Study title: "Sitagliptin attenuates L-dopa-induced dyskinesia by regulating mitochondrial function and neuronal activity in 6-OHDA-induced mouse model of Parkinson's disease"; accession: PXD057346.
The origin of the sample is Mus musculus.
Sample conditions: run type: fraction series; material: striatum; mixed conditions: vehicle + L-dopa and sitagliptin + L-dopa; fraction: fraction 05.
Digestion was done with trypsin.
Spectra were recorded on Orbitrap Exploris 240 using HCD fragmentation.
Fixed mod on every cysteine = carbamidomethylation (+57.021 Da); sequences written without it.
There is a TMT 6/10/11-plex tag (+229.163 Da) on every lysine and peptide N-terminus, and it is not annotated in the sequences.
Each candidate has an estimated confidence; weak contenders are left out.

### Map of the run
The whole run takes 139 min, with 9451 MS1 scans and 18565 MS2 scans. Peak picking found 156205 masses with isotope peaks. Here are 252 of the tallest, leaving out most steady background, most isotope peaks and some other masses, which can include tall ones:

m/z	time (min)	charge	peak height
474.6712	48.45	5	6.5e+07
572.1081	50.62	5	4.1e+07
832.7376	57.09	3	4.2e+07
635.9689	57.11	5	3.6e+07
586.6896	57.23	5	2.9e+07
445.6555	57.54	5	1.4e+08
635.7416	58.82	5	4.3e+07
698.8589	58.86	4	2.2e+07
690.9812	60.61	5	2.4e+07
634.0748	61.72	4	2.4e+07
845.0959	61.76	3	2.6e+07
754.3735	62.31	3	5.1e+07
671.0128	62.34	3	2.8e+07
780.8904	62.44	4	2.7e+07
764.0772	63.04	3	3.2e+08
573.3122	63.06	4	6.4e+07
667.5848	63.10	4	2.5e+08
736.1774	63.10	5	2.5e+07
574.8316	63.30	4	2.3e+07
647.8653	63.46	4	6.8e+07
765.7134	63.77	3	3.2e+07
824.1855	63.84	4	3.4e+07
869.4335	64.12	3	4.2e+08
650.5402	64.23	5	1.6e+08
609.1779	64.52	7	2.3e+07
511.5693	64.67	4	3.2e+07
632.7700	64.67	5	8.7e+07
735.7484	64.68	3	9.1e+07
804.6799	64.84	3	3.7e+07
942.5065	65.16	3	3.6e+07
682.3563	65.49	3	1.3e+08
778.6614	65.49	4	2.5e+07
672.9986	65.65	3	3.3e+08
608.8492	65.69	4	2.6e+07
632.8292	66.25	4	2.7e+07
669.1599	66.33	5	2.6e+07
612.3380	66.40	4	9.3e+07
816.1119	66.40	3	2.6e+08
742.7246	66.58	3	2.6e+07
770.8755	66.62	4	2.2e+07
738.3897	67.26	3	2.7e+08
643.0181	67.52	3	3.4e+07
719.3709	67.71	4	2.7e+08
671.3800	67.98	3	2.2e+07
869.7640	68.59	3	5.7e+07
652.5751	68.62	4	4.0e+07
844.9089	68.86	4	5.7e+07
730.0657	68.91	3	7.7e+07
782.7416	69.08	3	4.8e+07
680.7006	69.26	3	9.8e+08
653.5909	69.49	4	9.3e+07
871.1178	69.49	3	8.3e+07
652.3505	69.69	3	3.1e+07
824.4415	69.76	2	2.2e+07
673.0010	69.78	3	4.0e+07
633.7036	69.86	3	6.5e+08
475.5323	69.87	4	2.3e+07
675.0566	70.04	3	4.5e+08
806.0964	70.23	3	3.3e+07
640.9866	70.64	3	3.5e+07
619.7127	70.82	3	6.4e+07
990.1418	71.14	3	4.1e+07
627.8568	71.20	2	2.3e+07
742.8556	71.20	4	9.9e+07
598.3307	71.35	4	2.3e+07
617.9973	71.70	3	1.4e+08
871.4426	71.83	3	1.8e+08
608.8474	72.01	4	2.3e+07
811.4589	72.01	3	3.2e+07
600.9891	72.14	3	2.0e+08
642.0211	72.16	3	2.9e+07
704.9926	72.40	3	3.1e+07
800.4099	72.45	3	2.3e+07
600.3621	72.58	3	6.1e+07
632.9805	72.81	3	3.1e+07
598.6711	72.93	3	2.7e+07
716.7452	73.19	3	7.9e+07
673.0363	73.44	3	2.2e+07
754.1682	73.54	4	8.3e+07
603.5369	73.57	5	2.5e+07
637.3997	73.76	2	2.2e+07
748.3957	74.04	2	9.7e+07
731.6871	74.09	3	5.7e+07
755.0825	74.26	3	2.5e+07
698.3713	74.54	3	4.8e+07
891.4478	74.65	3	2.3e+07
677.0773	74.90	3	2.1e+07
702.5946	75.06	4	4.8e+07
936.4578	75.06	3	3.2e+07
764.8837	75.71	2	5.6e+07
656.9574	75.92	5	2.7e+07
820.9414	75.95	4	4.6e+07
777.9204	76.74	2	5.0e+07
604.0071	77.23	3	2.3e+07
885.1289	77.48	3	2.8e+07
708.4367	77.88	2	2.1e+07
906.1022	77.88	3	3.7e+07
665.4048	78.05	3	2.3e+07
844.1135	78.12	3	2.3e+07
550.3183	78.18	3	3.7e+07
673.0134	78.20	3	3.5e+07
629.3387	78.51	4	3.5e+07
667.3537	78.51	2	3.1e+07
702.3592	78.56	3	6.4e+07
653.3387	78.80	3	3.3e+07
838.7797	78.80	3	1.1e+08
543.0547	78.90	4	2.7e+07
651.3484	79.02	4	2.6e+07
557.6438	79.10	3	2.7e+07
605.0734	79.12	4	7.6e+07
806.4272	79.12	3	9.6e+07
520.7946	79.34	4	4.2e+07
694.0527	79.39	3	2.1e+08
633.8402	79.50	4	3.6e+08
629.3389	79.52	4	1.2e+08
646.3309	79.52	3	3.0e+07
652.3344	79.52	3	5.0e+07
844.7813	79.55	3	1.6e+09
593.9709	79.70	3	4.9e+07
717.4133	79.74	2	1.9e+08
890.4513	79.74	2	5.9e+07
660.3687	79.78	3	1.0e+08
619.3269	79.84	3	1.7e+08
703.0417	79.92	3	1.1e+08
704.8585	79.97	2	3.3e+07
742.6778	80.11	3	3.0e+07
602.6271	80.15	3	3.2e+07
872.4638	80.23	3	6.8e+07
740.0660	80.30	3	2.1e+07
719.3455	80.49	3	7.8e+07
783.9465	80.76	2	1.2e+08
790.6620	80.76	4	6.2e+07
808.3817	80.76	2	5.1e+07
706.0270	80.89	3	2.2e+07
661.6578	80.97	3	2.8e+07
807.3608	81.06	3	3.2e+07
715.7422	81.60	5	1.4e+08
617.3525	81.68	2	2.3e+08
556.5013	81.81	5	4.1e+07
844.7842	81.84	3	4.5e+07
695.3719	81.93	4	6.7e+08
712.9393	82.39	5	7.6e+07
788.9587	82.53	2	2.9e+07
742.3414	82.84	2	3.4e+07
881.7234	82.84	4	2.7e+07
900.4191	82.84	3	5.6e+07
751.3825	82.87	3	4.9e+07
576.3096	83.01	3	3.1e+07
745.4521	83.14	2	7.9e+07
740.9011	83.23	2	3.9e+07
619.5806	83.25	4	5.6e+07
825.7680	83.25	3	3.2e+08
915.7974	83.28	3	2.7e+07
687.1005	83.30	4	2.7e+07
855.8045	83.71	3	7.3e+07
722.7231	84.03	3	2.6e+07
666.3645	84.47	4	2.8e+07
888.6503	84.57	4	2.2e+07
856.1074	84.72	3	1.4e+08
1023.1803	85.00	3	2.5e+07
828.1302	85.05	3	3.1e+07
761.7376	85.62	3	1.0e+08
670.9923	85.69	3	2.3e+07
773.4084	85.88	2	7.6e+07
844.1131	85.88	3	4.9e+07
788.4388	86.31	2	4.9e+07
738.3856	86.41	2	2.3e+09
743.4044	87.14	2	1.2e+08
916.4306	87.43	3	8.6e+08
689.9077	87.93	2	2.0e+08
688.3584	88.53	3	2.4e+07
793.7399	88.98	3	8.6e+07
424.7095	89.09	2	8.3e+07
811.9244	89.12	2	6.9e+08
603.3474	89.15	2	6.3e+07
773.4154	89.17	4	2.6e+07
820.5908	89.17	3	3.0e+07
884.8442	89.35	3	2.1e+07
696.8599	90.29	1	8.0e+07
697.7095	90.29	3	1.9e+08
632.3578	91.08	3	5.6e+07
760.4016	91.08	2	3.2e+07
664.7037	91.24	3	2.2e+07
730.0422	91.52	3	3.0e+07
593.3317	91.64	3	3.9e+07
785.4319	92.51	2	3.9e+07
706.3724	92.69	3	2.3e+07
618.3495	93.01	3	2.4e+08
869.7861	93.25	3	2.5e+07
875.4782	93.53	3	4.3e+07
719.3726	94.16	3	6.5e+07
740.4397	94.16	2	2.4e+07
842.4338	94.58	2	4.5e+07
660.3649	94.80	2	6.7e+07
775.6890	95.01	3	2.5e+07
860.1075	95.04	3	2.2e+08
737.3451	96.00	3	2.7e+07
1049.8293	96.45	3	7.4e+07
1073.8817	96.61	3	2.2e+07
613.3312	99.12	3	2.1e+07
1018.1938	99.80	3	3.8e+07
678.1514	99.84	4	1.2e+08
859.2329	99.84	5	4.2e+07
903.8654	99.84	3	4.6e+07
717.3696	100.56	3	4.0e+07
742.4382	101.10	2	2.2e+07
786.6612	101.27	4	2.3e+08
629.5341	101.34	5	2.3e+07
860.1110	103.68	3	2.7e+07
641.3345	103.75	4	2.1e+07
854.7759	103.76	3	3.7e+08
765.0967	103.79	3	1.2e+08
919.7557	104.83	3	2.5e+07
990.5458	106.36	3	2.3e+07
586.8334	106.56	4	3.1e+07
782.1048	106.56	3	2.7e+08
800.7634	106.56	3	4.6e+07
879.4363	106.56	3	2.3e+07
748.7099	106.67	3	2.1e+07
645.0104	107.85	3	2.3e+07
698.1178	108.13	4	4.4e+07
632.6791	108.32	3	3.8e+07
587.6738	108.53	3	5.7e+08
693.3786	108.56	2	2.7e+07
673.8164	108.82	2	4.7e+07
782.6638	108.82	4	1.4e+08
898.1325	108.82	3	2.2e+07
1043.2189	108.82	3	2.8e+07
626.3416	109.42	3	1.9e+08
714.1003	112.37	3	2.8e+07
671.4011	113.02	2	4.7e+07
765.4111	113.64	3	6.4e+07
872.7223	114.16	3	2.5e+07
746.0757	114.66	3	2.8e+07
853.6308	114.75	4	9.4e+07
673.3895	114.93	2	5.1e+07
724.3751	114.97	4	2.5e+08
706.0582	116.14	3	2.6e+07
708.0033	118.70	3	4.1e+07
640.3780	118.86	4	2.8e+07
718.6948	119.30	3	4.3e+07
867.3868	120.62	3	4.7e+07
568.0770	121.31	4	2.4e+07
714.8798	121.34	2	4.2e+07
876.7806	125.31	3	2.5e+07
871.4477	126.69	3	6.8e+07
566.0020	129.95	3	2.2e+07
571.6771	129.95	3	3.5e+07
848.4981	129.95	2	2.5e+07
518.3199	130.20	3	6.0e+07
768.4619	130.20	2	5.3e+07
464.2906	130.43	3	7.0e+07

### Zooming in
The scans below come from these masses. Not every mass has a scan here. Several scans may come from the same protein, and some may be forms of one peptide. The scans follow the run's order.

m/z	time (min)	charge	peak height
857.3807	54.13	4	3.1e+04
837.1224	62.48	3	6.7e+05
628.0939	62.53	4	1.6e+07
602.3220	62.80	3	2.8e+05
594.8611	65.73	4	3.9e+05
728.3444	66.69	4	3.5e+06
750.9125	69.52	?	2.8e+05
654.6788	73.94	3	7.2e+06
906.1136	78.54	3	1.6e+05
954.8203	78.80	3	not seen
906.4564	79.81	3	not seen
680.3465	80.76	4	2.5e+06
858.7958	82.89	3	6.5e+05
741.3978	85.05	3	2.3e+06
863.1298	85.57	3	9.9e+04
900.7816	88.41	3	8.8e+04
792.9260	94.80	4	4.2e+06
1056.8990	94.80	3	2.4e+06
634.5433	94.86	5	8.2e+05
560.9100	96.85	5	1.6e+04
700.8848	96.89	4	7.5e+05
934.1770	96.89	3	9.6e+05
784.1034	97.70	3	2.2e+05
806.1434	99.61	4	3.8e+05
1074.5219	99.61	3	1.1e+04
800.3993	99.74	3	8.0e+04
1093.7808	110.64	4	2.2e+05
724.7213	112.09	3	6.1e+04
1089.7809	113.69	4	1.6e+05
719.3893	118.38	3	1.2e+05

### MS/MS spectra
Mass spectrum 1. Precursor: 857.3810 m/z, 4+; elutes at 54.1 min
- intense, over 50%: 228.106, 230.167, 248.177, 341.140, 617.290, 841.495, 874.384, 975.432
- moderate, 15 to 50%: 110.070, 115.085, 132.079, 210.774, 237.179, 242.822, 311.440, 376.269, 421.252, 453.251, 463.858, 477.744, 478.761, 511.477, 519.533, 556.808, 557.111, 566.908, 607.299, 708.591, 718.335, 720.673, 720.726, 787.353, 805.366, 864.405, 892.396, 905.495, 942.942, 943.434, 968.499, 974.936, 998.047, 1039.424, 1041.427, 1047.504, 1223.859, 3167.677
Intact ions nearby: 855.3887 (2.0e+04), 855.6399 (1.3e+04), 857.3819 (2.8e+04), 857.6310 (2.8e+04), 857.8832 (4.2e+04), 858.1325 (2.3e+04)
ID: EEETSSM(ox)VPQDPEDELETDDPEM(ox)KR 0.90
Labelled peaks: whole tag 230.17 | internal PQD 341.14 | y5-CH4SO^2 421.25 | y5^2 453.25 | b3 617.29 | b4 718.34 | b5-H2O 787.35 | b5 805.37 | y5-CH4SO 841.50 | a6 864.41 | b6-H2O 874.38 | b6 892.40 | y5 905.50 | y14-CH4SO^2 942.94 | y14^2 974.94 | b7-CH4SO 975.43 | b7 1039.42

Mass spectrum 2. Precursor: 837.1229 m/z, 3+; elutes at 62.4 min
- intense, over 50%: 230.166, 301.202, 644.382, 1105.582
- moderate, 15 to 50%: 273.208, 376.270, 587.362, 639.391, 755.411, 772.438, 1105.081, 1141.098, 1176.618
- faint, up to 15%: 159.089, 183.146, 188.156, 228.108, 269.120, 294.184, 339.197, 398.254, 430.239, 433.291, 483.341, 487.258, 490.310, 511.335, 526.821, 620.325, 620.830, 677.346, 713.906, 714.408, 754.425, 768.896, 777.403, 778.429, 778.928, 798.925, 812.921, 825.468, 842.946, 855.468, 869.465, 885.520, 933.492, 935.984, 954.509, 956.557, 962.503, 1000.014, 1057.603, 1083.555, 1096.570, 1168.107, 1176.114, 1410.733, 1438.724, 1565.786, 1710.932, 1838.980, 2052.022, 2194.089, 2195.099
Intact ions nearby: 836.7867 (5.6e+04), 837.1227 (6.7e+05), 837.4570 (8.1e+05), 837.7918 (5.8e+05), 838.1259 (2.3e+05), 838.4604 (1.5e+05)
ID: APIQWEERNVTAIQGPGGK 0.99
Labelled peaks: imm(W) 159.09 | whole tag 230.17 | internal GPGG 269.12 | a1 273.21 | y4^2 294.18 | b1 301.20 | internal PIQ 339.20 | y1 376.27 | b2 398.25 | y2 433.29 | a3 483.34 | y3 490.31 | b3 511.34 | y4 587.36 | b8^2 620.33 | b8^2 M+1 620.83 | b4 639.39 | y5 644.38 | b9^2 677.35 | y12^2 713.91 | y12^2 M+1 714.41 | y6-NH3 755.41 | b11-NH3^2 768.90 | y6 772.44 | b11^2 777.40 | y13^2 778.43 | y13^2 M+1 778.93 | b12^2 812.92 | b5 825.47 | y14^2 842.95 | b13^2 869.47 | y7 885.52 | b14^2 933.49 | y15^2 935.98 | b6 954.51 | y8 956.56 | y16^2 1000.01 | y9 1057.60 | b7 1083.56 | y18-NH3^2 1096.57 | y18^2 1105.08 | y18^2 M+1 1105.58

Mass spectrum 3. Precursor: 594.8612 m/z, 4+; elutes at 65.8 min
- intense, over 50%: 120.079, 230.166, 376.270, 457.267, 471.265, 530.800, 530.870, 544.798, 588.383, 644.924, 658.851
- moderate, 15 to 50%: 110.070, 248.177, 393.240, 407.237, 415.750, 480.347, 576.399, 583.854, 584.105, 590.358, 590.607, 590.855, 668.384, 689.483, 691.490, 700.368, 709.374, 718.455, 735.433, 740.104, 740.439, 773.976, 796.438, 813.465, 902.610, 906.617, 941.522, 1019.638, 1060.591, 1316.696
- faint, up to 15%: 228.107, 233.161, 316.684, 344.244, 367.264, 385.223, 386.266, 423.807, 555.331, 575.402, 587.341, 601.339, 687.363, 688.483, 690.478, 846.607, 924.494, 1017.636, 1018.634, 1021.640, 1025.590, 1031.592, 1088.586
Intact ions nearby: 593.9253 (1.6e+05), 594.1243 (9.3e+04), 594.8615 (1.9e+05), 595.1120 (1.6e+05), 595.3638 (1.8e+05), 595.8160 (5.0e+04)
ID: RPTTQQFIDTIIKK 0.99
Labelled peaks: imm(F) 120.08 | whole tag 230.17 | y2^2 367.26 | y1 376.27 | b1 386.27 | b5^2 407.24 | y3^2 423.81 | b6^2 471.27 | y4^2 480.35 | y5^2 530.87 | b7^2 544.80 | y6^2 588.38 | precursor-H2O^4 590.36 | precursor-NH3^4 590.61 | precursor-NH3^4 M+1 590.86 | b8^2 601.34 | y7^2 644.92 | b9^2 658.85 | b4-NH3 668.38 | b10-H2O^2 700.37 | b10^2 709.37 | y8^2 718.46 | y9-NH3^2 773.98 | b5-NH3 796.44 | b5 813.47 | y3 846.61 | b6-NH3 924.49 | b6 941.52 | a7 1060.59 | b7 1088.59 | b9 1316.70

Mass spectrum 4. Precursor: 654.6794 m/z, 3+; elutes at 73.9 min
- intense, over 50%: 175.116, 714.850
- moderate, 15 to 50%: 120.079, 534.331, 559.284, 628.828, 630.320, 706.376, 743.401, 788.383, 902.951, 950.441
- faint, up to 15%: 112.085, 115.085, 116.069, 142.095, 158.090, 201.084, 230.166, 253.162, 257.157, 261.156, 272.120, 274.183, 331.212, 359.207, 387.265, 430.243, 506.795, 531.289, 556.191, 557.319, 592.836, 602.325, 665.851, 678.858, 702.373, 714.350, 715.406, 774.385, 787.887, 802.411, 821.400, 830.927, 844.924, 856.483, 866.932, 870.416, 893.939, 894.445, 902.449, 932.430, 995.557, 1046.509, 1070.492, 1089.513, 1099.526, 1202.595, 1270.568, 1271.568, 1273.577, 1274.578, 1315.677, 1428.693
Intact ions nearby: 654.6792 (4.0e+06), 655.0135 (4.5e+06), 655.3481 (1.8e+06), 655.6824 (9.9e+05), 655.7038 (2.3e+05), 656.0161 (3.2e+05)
ID: EAEALLREDGDFLVR 0.99
Labelled peaks: imm(R-NH3) 112.09 | imm(F) 120.08 | y1-NH3 158.09 | y1 175.12 | internal AE 201.08 | whole tag 230.17 | y2-NH3 257.16 | internal FL 261.16 | internal AEA 272.12 | y2 274.18 | a1 331.21 | b1 359.21 | y3 387.27 | b2 430.24 | b7^2 506.80 | a3 531.29 | y4 534.33 | b3 559.28 | a4 602.33 | b9^2 628.83 | b4 630.32 | y12^2 702.37 | y6 706.38 | b11^2 714.85 | a5 715.41 | b5 743.40 | b12^2 788.38 | y14^2 802.41 | y7 821.40 | b13^2 844.92 | b6 856.48 | y8-H2O 932.43 | y8 950.44 | b7-NH3 995.56 | y9-NH3 1089.51 | y10-NH3 1202.60 | y11-NH3 1315.68 | b11 1428.69

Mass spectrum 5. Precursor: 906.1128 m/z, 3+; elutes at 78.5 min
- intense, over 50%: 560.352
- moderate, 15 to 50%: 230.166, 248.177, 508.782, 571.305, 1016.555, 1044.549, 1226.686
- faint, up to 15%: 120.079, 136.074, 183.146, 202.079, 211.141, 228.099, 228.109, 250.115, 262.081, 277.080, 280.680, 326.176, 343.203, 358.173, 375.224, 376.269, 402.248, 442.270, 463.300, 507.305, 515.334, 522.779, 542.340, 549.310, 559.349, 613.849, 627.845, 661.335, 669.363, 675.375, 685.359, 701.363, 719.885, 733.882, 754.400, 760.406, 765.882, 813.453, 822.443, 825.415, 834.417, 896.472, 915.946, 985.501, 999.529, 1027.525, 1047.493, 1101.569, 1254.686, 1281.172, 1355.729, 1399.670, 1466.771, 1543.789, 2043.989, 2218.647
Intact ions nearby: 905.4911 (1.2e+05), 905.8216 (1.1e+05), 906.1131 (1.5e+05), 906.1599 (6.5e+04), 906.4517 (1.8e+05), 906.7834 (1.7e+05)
ID: YREVN(-nh3)GLPIM(ox)ESNYFDPSK 0.60 / something unlisted 0.40
Labelled peaks: imm(F) 120.08 | imm(Y) 136.07 | internal LP-CO 183.15 | internal SN 202.08 | internal LP 211.14 | whole tag 230.17 | internal M(ox)E 277.08 | y3^2 280.68 | internal PIM(ox) 358.17 | y1 376.27 | y2 463.30 | b7^2 522.78 | y3-H2O 542.34 | y3 560.35 | b8^2 571.31 | b9^2 627.85 | b3-NH3 661.34 | y4 675.38 | b10^2 701.36 | b4-NH3 760.41 | b11^2 765.88 | y5 822.44 | y6 985.50 | a7 1016.56 | b7-NH3 1027.53 | b7 1044.55 | a9 1226.69 | b9 1254.69

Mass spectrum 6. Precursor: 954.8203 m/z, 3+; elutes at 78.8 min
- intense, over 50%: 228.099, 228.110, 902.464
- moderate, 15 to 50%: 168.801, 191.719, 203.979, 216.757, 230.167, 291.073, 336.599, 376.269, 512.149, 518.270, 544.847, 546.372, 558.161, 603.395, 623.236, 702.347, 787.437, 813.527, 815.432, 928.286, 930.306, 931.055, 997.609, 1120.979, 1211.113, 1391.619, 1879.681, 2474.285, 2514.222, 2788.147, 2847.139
ID: NSSPSISPNTSFASDGSPSPLGGIK 0.90
Labelled peaks: whole tag 230.17 | y1 376.27 | b3 518.27 | y3 546.37 | y4 603.40 | b5 702.35 | a6 787.44 | y6 813.53 | b6 815.43 | b7 902.46 | y8 997.61

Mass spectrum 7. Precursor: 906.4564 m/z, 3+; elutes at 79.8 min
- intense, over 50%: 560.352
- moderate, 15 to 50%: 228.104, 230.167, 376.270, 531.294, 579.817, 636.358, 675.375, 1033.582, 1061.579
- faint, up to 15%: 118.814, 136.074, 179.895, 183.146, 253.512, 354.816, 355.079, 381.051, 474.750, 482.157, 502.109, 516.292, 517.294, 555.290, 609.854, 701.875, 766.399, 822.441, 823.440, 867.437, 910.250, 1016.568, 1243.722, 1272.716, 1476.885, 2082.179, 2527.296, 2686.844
ID: YREVNGLPIMESNYFDPSK 0.99
Labelled peaks: imm(Y) 136.07 | whole tag 230.17 | y1 376.27 | b6^2 474.75 | b7^2 531.29 | y3 560.35 | b8^2 579.82 | b9^2 636.36 | y4 675.38 | b10^2 701.88 | b11^2 766.40 | y5 822.44 | a7 1033.58 | b7 1061.58

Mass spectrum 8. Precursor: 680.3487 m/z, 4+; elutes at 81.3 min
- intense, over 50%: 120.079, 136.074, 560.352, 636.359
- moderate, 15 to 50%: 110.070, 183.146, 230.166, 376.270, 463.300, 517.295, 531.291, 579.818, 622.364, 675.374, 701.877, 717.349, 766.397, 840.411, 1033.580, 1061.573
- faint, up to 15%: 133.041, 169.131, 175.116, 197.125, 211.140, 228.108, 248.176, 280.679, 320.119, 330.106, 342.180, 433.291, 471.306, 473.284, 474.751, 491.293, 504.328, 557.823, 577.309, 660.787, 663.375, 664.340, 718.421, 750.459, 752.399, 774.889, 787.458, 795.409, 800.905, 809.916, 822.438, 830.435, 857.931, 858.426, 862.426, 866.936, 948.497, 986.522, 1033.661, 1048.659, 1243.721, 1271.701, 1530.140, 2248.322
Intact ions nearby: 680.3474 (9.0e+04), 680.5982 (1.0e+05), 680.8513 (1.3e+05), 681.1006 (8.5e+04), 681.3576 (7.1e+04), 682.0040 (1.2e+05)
ID: YREVNGLPIMESNYFDPSK with an M+1 precursor 0.99
Labelled peaks: imm(F) 120.08 | imm(Y) 136.07 | internal LP-CO 183.15 | internal LP 211.14 | whole tag 230.17 | y3^2 280.68 | internal PIM 342.18 | y1 376.27 | y2 463.30 | b6^2 474.75 | b7^2 531.29 | y3 560.35 | b8^2 579.82 | b9^2 636.36 | y4 675.37 | b10^2 701.88 | b11^2 766.40 | b12-H2O^2 800.91 | b12^2 809.92 | y5 822.44 | b13-H2O^2 857.93 | b13-NH3^2 858.43 | b13^2 866.94 | b6 948.50 | a7 1033.58 | b7 1061.57 | a9 1243.72 | b9 1271.70

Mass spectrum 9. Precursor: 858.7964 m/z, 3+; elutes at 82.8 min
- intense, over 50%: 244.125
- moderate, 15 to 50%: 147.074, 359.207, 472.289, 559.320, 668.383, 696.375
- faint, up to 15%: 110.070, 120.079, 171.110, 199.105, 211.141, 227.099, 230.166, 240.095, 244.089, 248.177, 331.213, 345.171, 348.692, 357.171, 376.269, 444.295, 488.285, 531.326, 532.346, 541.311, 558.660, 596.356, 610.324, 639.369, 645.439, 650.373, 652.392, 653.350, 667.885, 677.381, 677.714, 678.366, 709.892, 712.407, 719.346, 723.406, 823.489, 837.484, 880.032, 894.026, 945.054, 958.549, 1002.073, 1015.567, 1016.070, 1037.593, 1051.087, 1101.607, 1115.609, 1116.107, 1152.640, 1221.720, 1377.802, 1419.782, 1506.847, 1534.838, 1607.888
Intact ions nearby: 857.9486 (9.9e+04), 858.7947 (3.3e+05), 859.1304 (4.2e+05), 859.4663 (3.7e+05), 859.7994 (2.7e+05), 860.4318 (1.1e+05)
ID: ELSHPPLYR(me2)LPLLENAETPQ 0.80 / something unlisted 0.20
Labelled peaks: imm(H) 110.07 | y1 147.07 | internal TP-CO 171.11 | internal TP 199.11 | internal PL 211.14 | y2-NH3 227.10 | whole tag 230.17 | internal EN 244.09 | y2 244.13 | a1 331.21 | y3 345.17 | b4^2 348.69 | internal LEN 357.17 | b1 359.21 | a2 444.30 | b2 472.29 | a3 531.33 | b3-H2O 541.31 | b3 559.32 | a4 668.38 | b4-H2O 678.37 | b4 696.38 | b12^2 837.48 | b13^2 894.03 | b14^2 958.55 | b15^2 1015.57 | b15^2 M+1 1016.07 | b16^2 1051.09 | b17^2 1115.61 | b17^2 M+1 1116.11

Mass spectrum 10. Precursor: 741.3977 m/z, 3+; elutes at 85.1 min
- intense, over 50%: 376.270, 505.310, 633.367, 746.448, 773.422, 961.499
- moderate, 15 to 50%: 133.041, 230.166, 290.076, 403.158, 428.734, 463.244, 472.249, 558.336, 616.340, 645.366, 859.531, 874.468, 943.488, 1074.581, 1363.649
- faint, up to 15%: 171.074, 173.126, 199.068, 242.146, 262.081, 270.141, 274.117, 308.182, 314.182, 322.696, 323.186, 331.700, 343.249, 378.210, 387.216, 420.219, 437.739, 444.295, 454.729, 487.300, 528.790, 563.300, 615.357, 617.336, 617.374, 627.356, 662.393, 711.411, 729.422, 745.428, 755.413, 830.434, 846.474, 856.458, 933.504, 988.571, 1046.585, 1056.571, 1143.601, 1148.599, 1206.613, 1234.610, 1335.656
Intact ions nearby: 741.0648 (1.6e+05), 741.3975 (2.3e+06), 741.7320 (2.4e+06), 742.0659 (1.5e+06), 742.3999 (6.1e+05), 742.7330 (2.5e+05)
ID: LTNSQTSLCEILQEK 0.99
Labelled peaks: imm(C(cam)) 133.04 | whole tag 230.17 | internal LQ 242.15 | internal CE-CO 262.08 | internal LC 274.12 | internal CE 290.08 | y3-H2O^2 308.18 | b1 343.25 | y1 376.27 | internal LCE 403.16 | b2 444.30 | y2-H2O 487.30 | y2 505.31 | b3 558.34 | y3-H2O 615.36 | y3-NH3 616.34 | a4 617.37 | b4-H2O 627.36 | y3 633.37 | b4 645.37 | y4-NH3 729.42 | a5 745.43 | y4 746.45 | b5-H2O 755.41 | b5 773.42 | a6 846.47 | b6-H2O 856.46 | y5 859.53 | b6 874.47 | a7 933.50 | b7-H2O 943.49 | b7 961.50 | y6 988.57 | a8 1046.59 | b8-H2O 1056.57 | b8 1074.58 | y7 1148.60 | a9 1206.61 | b9 1234.61 | a10 1335.66 | b10 1363.65

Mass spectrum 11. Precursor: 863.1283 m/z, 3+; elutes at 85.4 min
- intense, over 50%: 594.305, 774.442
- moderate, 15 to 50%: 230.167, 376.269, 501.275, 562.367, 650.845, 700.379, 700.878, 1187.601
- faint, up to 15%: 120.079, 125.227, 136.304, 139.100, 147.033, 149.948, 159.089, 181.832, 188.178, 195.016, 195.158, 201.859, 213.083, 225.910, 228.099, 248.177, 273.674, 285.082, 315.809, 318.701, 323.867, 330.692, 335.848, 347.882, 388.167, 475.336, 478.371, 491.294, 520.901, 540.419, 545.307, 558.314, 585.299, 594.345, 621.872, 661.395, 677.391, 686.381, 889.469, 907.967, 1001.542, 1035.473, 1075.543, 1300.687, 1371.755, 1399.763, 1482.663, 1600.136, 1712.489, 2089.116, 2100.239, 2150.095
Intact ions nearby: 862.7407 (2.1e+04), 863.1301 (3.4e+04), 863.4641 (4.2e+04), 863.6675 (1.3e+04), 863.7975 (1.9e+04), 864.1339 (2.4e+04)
ID: GRISVGSDADLVIWDPDSVK 0.99
Labelled peaks: imm(W) 159.09 | internal DP 213.08 | whole tag 230.17 | y1 376.27 | y2 475.34 | b8^2 501.28 | y3 562.37 | b10-H2O^2 585.30 | b10^2 594.31 | b11^2 650.85 | y4 677.39 | b12^2 700.38 | b12^2 M+1 700.88 | y5 774.44 | y6 889.47 | b8 1001.54 | y7 1075.54 | b10 1187.60 | b11 1300.69 | a12 1371.76 | b12 1399.76

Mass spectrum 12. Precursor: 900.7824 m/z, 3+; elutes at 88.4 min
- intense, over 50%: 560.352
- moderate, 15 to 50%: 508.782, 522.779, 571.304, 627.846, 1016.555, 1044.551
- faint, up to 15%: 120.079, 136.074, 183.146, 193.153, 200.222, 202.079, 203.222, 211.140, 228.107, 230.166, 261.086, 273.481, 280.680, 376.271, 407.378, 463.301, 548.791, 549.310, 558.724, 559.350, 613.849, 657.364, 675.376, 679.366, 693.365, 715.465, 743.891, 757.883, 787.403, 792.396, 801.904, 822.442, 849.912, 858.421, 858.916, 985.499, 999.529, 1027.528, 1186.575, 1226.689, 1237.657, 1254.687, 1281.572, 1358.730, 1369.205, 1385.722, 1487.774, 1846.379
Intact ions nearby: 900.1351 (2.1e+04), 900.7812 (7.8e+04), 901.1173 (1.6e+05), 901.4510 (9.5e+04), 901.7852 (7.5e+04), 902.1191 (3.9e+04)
Relative to scan 7, the neutral mass is about 17.02 Da lighter. Shared peaks include that scan's y1, y3, y4 and y5. Shifted by that mass, divided by the ion's charge: scan 7's b7 to 1044.55, b7^2 to 522.78, b8^2 to 571.30, b9^2 to 627.85, b10^2 to 693.37.
ID: YREVN(-nh3)GLPIMESNYFDPSK 0.65 / something unlisted 0.35
Labelled peaks: imm(F) 120.08 | imm(Y) 136.07 | internal LP-CO 183.15 | internal SN 202.08 | internal LP 211.14 | whole tag 230.17 | internal ME 261.09 | y3^2 280.68 | y1 376.27 | y2 463.30 | b7^2 522.78 | y3 560.35 | b8^2 571.30 | b9^2 627.85 | y4-H2O 657.36 | y4 675.38 | b10^2 693.37 | b11^2 757.88 | b12-H2O^2 792.40 | y5 822.44 | b13-NH3^2 849.91 | b13^2 858.42 | b13^2 M+1 858.92 | y6 985.50 | a7 1016.56 | b7-NH3 1027.53 | b7 1044.55 | y8 1186.58 | a9 1226.69 | b9-NH3 1237.66 | b9 1254.69 | b10 1385.72

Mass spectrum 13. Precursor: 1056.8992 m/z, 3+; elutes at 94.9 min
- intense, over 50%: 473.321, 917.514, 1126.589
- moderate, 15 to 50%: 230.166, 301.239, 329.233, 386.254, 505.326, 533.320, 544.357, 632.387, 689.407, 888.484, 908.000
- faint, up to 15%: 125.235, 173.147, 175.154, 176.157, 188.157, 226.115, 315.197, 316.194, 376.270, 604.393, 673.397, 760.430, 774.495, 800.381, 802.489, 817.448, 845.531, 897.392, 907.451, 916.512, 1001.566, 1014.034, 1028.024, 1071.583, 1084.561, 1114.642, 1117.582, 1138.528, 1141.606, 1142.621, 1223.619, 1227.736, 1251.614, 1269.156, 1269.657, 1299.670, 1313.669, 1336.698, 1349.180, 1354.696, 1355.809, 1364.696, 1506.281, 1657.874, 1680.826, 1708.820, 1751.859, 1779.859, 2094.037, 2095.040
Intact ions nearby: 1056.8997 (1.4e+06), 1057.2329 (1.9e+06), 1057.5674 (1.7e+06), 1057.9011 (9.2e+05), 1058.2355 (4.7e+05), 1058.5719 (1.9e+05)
ID: VGFVGLDPGAPDSTRDGALLIAGSEAPK 0.99
Labelled peaks: internal PGA 226.12 | whole tag 230.17 | a1 301.24 | b1 329.23 | y1 376.27 | b2 386.25 | y2 473.32 | a3 505.33 | b3 533.32 | y3 544.36 | a4 604.39 | b4 632.39 | y4 673.40 | b5 689.41 | y5 760.43 | a6 774.50 | b6 802.49 | y6 817.45 | y7 888.48 | b16^2 907.45 | y16^2 908.00 | b7 917.51 | y8 1001.57 | y18^2 1014.03 | b19^2 1028.02 | b9 1071.58 | b20^2 1084.56 | y9 1114.64 | y21-H2O^2 1117.58 | y21^2 1126.59 | b10 1142.62 | y10 1227.74 | y24^2 1269.16 | y24^2 M+1 1269.66 | b12-H2O 1336.70 | b12 1354.70

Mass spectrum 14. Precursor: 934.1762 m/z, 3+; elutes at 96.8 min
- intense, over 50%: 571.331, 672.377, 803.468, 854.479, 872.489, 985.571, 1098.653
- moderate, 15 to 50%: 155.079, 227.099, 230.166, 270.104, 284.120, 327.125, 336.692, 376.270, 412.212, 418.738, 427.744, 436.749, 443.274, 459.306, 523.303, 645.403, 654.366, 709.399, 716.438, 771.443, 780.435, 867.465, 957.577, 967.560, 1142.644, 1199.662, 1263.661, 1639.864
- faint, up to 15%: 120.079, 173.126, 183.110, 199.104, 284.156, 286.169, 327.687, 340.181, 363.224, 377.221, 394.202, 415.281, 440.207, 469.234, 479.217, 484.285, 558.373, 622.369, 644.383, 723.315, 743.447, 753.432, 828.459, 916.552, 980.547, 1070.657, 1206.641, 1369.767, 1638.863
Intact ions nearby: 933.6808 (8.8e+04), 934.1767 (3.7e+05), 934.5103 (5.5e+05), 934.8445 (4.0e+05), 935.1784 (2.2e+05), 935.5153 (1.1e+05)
ID: GGVQTVTLIPGDGIGPEISASVM(ox)K 0.99
Labelled peaks: internal PG 155.08 | internal PE-CO 199.10 | internal PE 227.10 | whole tag 230.17 | internal PGD 270.10 | internal GPE 284.12 | internal PGDG 327.13 | internal PEI 340.18 | y1 376.27 | a3 415.28 | internal PGDGI 440.21 | b3 443.27 | y2-CH4SO 459.31 | y2 523.30 | y3-CH4SO 558.37 | b4 571.33 | y3 622.37 | a5 644.38 | y4-CH4SO 645.40 | b5-H2O 654.37 | b5 672.38 | y4 709.40 | y5-CH4SO 716.44 | a6 743.45 | b6-H2O 753.43 | b6 771.44 | y5 780.44 | y6-CH4SO 803.47 | b7-H2O 854.48 | y6 867.47 | b7 872.49 | y7-CH4SO 916.55 | a8 957.58 | b8-H2O 967.56 | y7 980.55 | b8 985.57 | a9 1070.66 | b9 1098.65 | y9-CH4SO 1142.64 | y10-CH4SO 1199.66 | y9 1206.64 | y10 1263.66 | y12-CH4SO 1369.77 | y15-CH4SO 1638.86 | y15-CH4SO M+1 1639.86

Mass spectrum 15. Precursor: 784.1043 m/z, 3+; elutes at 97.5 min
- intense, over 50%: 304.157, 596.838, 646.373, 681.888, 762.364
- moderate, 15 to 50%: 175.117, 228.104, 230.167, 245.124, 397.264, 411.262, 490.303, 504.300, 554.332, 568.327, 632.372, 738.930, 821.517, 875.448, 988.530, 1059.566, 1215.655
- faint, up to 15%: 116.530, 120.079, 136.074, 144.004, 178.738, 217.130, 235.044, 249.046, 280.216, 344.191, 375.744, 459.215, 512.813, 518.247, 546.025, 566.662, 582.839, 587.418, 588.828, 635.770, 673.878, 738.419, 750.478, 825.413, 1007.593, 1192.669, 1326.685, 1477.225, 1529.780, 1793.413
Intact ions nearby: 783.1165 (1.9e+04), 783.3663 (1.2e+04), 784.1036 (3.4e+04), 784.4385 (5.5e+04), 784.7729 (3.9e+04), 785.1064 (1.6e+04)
ID: KYAWQGVALLPFVDER 0.99
Labelled peaks: imm(F) 120.08 | imm(Y) 136.07 | y1 175.12 | internal PF-CO 217.13 | whole tag 230.17 | internal PF 245.12 | y2 304.16 | internal PFV 344.19 | b2^2 375.74 | b3^2 411.26 | internal PFVD 459.22 | b4^2 504.30 | y4 518.25 | b5^2 568.33 | b1 587.42 | b6^2 596.84 | b7^2 646.37 | b8^2 681.89 | b2 750.48 | y6 762.36 | b3 821.52 | y7 875.45 | y8 988.53 | b4 1007.59 | y9 1059.57 | b6 1192.67 | y11 1215.66 | y12-NH3 1326.69 | y13 1529.78

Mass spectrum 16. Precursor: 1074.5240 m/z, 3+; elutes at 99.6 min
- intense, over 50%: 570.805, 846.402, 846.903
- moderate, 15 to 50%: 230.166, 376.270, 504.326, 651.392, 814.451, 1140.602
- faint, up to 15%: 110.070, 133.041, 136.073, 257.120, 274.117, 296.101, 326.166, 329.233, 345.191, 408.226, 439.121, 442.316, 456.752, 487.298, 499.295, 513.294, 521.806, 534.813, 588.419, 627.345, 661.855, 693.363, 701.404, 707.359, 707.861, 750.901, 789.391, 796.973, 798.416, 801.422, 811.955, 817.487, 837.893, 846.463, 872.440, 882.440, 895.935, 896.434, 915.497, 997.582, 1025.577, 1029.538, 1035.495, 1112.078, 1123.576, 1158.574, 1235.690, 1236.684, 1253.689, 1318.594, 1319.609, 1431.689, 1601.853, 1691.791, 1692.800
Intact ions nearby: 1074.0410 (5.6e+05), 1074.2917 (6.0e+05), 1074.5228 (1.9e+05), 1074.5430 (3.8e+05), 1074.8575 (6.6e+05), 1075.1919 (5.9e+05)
ID: DRLSNPLDICYDVLCENTYFQK 0.99
Labelled peaks: imm(C(cam)) 133.04 | imm(Y) 136.07 | whole tag 230.17 | internal IC 274.12 | internal PLD 326.17 | b1 345.19 | y1 376.27 | b5^2 408.23 | internal CYD 439.12 | b6^2 456.75 | y2-NH3 487.30 | y2 504.33 | b7^2 513.29 | b8^2 570.81 | b9^2 627.35 | y3 651.39 | b4 701.40 | b10^2 707.36 | b10^2 M+1 707.86 | b5-NH3 798.42 | y4 814.45 | b12-NH3^2 837.89 | b12^2 846.40 | b12^2 M+1 846.90 | b13^2 895.94 | b13^2 M+1 896.43 | y5 915.50 | a7 997.58 | b7 1025.58 | y6 1029.54 | b8-NH3 1123.58 | b8 1140.60 | y7 1158.57 | b9 1253.69 | y9 1431.69 | b12 1691.79 | b12 M+1 1692.80

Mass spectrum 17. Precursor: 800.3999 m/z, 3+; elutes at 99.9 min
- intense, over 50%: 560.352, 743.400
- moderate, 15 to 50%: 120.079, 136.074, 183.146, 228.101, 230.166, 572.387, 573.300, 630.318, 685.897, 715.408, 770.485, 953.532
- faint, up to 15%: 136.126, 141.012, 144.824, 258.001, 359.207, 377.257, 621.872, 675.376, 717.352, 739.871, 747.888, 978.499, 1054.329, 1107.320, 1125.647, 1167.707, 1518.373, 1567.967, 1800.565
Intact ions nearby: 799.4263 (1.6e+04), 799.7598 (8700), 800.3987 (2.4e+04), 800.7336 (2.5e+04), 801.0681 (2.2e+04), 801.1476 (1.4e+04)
Compared with scan 7, this peptide measures about 318.17 Da lighter. Shared peaks include scan 7's y3 and y4. Moved by the same mass: that scan's b7 to 743.40 (b5 here).
ID: EVN(deam)GLPIMESNYFDPSK 0.90
Labelled peaks: imm(F) 120.08 | imm(Y) 136.07 | whole tag 230.17 | b1 359.21 | y3 560.35 | b3 573.30 | b4 630.32 | y4 675.38 | a5 715.41 | b5 743.40 | b7 953.53

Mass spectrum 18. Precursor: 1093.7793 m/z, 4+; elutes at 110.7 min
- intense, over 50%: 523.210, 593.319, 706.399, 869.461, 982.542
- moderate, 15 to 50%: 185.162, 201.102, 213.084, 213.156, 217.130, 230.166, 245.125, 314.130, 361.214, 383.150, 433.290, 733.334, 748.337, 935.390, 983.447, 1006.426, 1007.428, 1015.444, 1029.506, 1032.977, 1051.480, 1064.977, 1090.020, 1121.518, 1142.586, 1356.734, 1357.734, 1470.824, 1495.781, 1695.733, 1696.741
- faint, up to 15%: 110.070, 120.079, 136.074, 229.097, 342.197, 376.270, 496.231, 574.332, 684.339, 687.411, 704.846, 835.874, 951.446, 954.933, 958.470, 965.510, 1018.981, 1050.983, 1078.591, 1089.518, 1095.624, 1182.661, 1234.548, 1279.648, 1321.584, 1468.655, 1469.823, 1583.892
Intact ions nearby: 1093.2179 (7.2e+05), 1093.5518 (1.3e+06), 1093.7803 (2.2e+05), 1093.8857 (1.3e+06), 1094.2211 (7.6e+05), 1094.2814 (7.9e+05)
ID: NM(ox)QEPIALHEM(ox)DTSNGVLLPFYDPDTSIIYLCGK 0.99
Labelled peaks: imm(H) 110.07 | imm(F) 120.08 | imm(Y) 136.07 | internal VL-CO 185.16 | internal DP 213.08 | internal VL 213.16 | internal PF-CO 217.13 | whole tag 230.17 | internal PF 245.13 | internal PDT 314.13 | y1 376.27 | y2 433.29 | internal PFYD 523.21 | y3 593.32 | b4-CH4SO 684.34 | b10^2 704.85 | y4 706.40 | b4 748.34 | b12^2 835.87 | y5 869.46 | b6 958.47 | y6-NH3 965.51 | y6 982.54 | b16^2 1015.44 | b7 1029.51 | b17^2 1064.98 | y7-NH3 1078.59 | precursor-NH3^4 1089.52 | y7 1095.62 | b18^2 1121.52 | b8 1142.59 | y8 1182.66 | b9 1279.65 | y11 1495.78

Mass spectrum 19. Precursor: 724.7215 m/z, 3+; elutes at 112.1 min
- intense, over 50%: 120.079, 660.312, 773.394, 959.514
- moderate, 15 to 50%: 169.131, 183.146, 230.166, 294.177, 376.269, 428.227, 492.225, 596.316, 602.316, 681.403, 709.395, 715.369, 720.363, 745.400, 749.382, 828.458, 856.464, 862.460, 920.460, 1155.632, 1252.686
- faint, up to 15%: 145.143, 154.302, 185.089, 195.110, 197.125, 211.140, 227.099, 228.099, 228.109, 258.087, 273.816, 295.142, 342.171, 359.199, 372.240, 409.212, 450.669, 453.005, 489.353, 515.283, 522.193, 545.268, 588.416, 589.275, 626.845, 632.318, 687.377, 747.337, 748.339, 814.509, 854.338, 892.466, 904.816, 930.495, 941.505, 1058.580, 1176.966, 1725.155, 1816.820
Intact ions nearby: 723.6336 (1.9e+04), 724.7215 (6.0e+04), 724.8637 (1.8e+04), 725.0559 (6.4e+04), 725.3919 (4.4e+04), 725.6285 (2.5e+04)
ID: M(ox)DPALFPPVPLFSGVPSR 0.99
Labelled peaks: imm(F) 120.08 | internal PV-CO 169.13 | internal PL-CO 183.15 | internal PS 185.09 | internal PP 195.11 | internal PV 197.13 | internal PL 211.14 | whole tag 230.17 | internal PPV 294.18 | y3-NH3 342.17 | y3 359.20 | b2-CH4SO 428.23 | b2 492.23 | y5 515.28 | b3 589.28 | b4-CH4SO 596.32 | y6 602.32 | y12^2 626.85 | a4 632.32 | b4 660.31 | b5-CH4SO 709.40 | a5 745.40 | y7 749.38 | b5 773.39 | b6-CH4SO 856.46 | y8 862.46 | a6 892.47 | b6 920.46 | y9-H2O 941.51 | y9 959.51 | y10 1058.58 | y11 1155.63 | y12 1252.69

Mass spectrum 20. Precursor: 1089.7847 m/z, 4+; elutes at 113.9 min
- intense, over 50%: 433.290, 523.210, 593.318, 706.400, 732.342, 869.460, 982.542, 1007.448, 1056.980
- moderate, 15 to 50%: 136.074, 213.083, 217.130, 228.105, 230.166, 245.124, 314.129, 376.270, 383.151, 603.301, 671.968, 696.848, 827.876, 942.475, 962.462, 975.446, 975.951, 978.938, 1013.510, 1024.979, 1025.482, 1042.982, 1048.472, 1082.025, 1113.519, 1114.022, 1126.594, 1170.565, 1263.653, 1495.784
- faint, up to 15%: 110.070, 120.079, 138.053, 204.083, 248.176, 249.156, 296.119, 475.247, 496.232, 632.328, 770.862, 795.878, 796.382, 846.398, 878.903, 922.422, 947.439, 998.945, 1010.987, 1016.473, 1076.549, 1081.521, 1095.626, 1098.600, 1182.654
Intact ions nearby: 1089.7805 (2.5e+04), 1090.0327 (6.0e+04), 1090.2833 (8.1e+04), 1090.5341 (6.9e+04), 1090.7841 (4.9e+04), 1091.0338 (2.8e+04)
Compared with scan 18, the neutral mass is about 15.98 Da lighter. The peaks in common include scan 18's y2, y3, y4, y5, y6, y7, y8 and y11. Moved by the same mass: scan 18's b4 to 732.34, b6 to 942.48, b7 to 1013.51, b8 to 1126.59, b9 to 1263.65.
ID: NMQEPIALHEM(ox)DTSNGVLLPFYDPDTSIIYLCGK 0.99
Labelled peaks: imm(H) 110.07 | imm(F) 120.08 | imm(Y) 136.07 | internal DP 213.08 | internal PF-CO 217.13 | whole tag 230.17 | internal PF 245.12 | internal PDT-H2O 296.12 | internal PDT 314.13 | y1 376.27 | y2 433.29 | b2 475.25 | internal PFYD 523.21 | y3 593.32 | b3 603.30 | b9^2 632.33 | b10^2 696.85 | y4 706.40 | b4 732.34 | b12^2 827.88 | y5 869.46 | b6 942.48 | b15^2 978.94 | y6 982.54 | b16^2 1007.45 | b7 1013.51 | b17-NH3^2 1048.47 | b17^2 1056.98 | y7 1095.63 | a8 1098.60 | b18^2 1113.52 | b18^2 M+1 1114.02 | b8 1126.59 | y8 1182.65 | b9 1263.65 | y11 1495.78

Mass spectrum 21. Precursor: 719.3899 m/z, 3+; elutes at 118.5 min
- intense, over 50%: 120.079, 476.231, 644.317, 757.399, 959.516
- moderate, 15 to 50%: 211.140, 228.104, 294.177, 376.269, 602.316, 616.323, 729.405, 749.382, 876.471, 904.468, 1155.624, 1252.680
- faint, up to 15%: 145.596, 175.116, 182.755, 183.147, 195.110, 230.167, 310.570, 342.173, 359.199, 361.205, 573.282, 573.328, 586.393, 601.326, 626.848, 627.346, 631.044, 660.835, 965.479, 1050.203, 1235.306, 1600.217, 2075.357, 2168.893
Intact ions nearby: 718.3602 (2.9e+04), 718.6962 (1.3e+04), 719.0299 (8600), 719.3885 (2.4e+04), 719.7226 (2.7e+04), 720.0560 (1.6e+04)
Relative to scan 19, the neutral mass is about 15.99 Da lighter. The peaks in common include scan 19's y3, y6, y7, y9, y11, y12 and y12^2. Shifted by that mass: scan 19's b2 to 476.23, b3 to 573.28, b4 to 644.32, b5 to 757.40, b6 to 904.47.
ID: MDPALFPPVPLFSGVPSR 0.99
Labelled peaks: imm(F) 120.08 | y1 175.12 | internal PL-CO 183.15 | internal PP 195.11 | internal PL 211.14 | whole tag 230.17 | internal PPV 294.18 | y3-NH3 342.17 | y3 359.20 | b1 361.21 | b2 476.23 | b3 573.28 | internal PLFSGV 601.33 | y6 602.32 | a4 616.32 | y12^2 626.85 | y12^2 M+1 627.35 | b4 644.32 | a5 729.41 | y7 749.38 | b5 757.40 | a6 876.47 | b6 904.47 | y9 959.52 | y11 1155.62 | y12 1252.68

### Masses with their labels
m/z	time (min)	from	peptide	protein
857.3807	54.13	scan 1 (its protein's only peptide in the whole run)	EEETSSM(ox)VPQDPEDELETDDPEM(ox)KR	Camk4 (rests on one peptide)
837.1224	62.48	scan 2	APIQWEERNVTAIQGPGGK	Idh3a
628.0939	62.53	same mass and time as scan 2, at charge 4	APIQWEERNVTAIQGPGGK	Idh3a
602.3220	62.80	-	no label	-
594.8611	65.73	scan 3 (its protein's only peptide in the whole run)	RPTTQQFIDTIIKK	Brinp1 (rests on one peptide)
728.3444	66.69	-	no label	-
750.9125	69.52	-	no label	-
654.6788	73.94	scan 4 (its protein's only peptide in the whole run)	EAEALLREDGDFLVR	Shc3 (rests on one peptide)
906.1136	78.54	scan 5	YREVN(-nh3)GLPIM(ox)ESNYFDPSK (uncertain)	Ndufb11, if the peptide is right
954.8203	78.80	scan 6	NSSPSISPNTSFASDGSPSPLGGIK	Xrn2
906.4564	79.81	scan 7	YREVNGLPIMESNYFDPSK	Ndufb11
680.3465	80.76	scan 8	YREVNGLPIMESNYFDPSK with an M+1 precursor	Ndufb11
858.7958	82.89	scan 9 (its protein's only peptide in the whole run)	ELSHPPLYR(me2)LPLLENAETPQ (uncertain)	Sos2, if the peptide is right (rests on one peptide)
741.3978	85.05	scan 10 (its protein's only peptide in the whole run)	LTNSQTSLCEILQEK	Adcy9 (rests on one peptide)
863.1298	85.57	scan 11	GRISVGSDADLVIWDPDSVK	Dpysl2
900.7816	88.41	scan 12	YREVN(-nh3)GLPIMESNYFDPSK (uncertain)	Ndufb11, if the peptide is right
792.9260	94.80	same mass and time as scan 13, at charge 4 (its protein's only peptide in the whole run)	VGFVGLDPGAPDSTRDGALLIAGSEAPK	Kcnq2 (rests on one peptide)
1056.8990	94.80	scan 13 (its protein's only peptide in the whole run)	VGFVGLDPGAPDSTRDGALLIAGSEAPK	Kcnq2 (rests on one peptide)
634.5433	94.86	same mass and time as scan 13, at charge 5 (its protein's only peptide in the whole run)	VGFVGLDPGAPDSTRDGALLIAGSEAPK	Kcnq2 (rests on one peptide)
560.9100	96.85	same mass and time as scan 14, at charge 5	GGVQTVTLIPGDGIGPEISASVM(ox)K	Idh3a
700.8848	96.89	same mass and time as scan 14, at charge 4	GGVQTVTLIPGDGIGPEISASVM(ox)K	Idh3a
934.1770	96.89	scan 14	GGVQTVTLIPGDGIGPEISASVM(ox)K	Idh3a
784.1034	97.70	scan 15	KYAWQGVALLPFVDER	Xrn2
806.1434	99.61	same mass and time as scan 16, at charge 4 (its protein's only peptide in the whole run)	DRLSNPLDICYDVLCENTYFQK	Wdr11 (rests on one peptide)
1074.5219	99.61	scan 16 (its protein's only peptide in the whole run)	DRLSNPLDICYDVLCENTYFQK	Wdr11 (rests on one peptide)
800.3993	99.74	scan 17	EVN(deam)GLPIMESNYFDPSK	Ndufb11
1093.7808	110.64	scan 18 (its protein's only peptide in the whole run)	NM(ox)QEPIALHEM(ox)DTSNGVLLPFYDPDTSIIYLCGK	Coro1c (rests on one peptide)
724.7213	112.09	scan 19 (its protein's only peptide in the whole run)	M(ox)DPALFPPVPLFSGVPSR	Mogs (rests on one peptide)
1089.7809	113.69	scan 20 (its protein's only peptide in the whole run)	NMQEPIALHEM(ox)DTSNGVLLPFYDPDTSIIYLCGK	Coro1c (rests on one peptide)
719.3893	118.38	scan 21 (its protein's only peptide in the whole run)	MDPALFPPVPLFSGVPSR	Mogs (rests on one peptide)

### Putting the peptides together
- Scans 2 and 14: 2 peptides of Isocitrate dehydrogenase [NAD] subunit alpha, mitochondrial (Idh3a, Q9D6R2). These scans cover residues 29-52 and 59-77 of its 366 residues.
- Scans 6 and 15: 2 peptides of 5'-3' exoribonuclease 2 (Xrn2, Q9DBR1). These scans cover residues 469-493 and 641-656 of its 951 residues.
- Scans 7, 8 and 17: 2 peptides of NADH dehydrogenase [ubiquinone] 1 beta subcomplex subunit 11, mitochondrial (Ndufb11, O09111). These scans cover residues 126-144 of its 151 residues. Scans 5 and 12 may belong here too.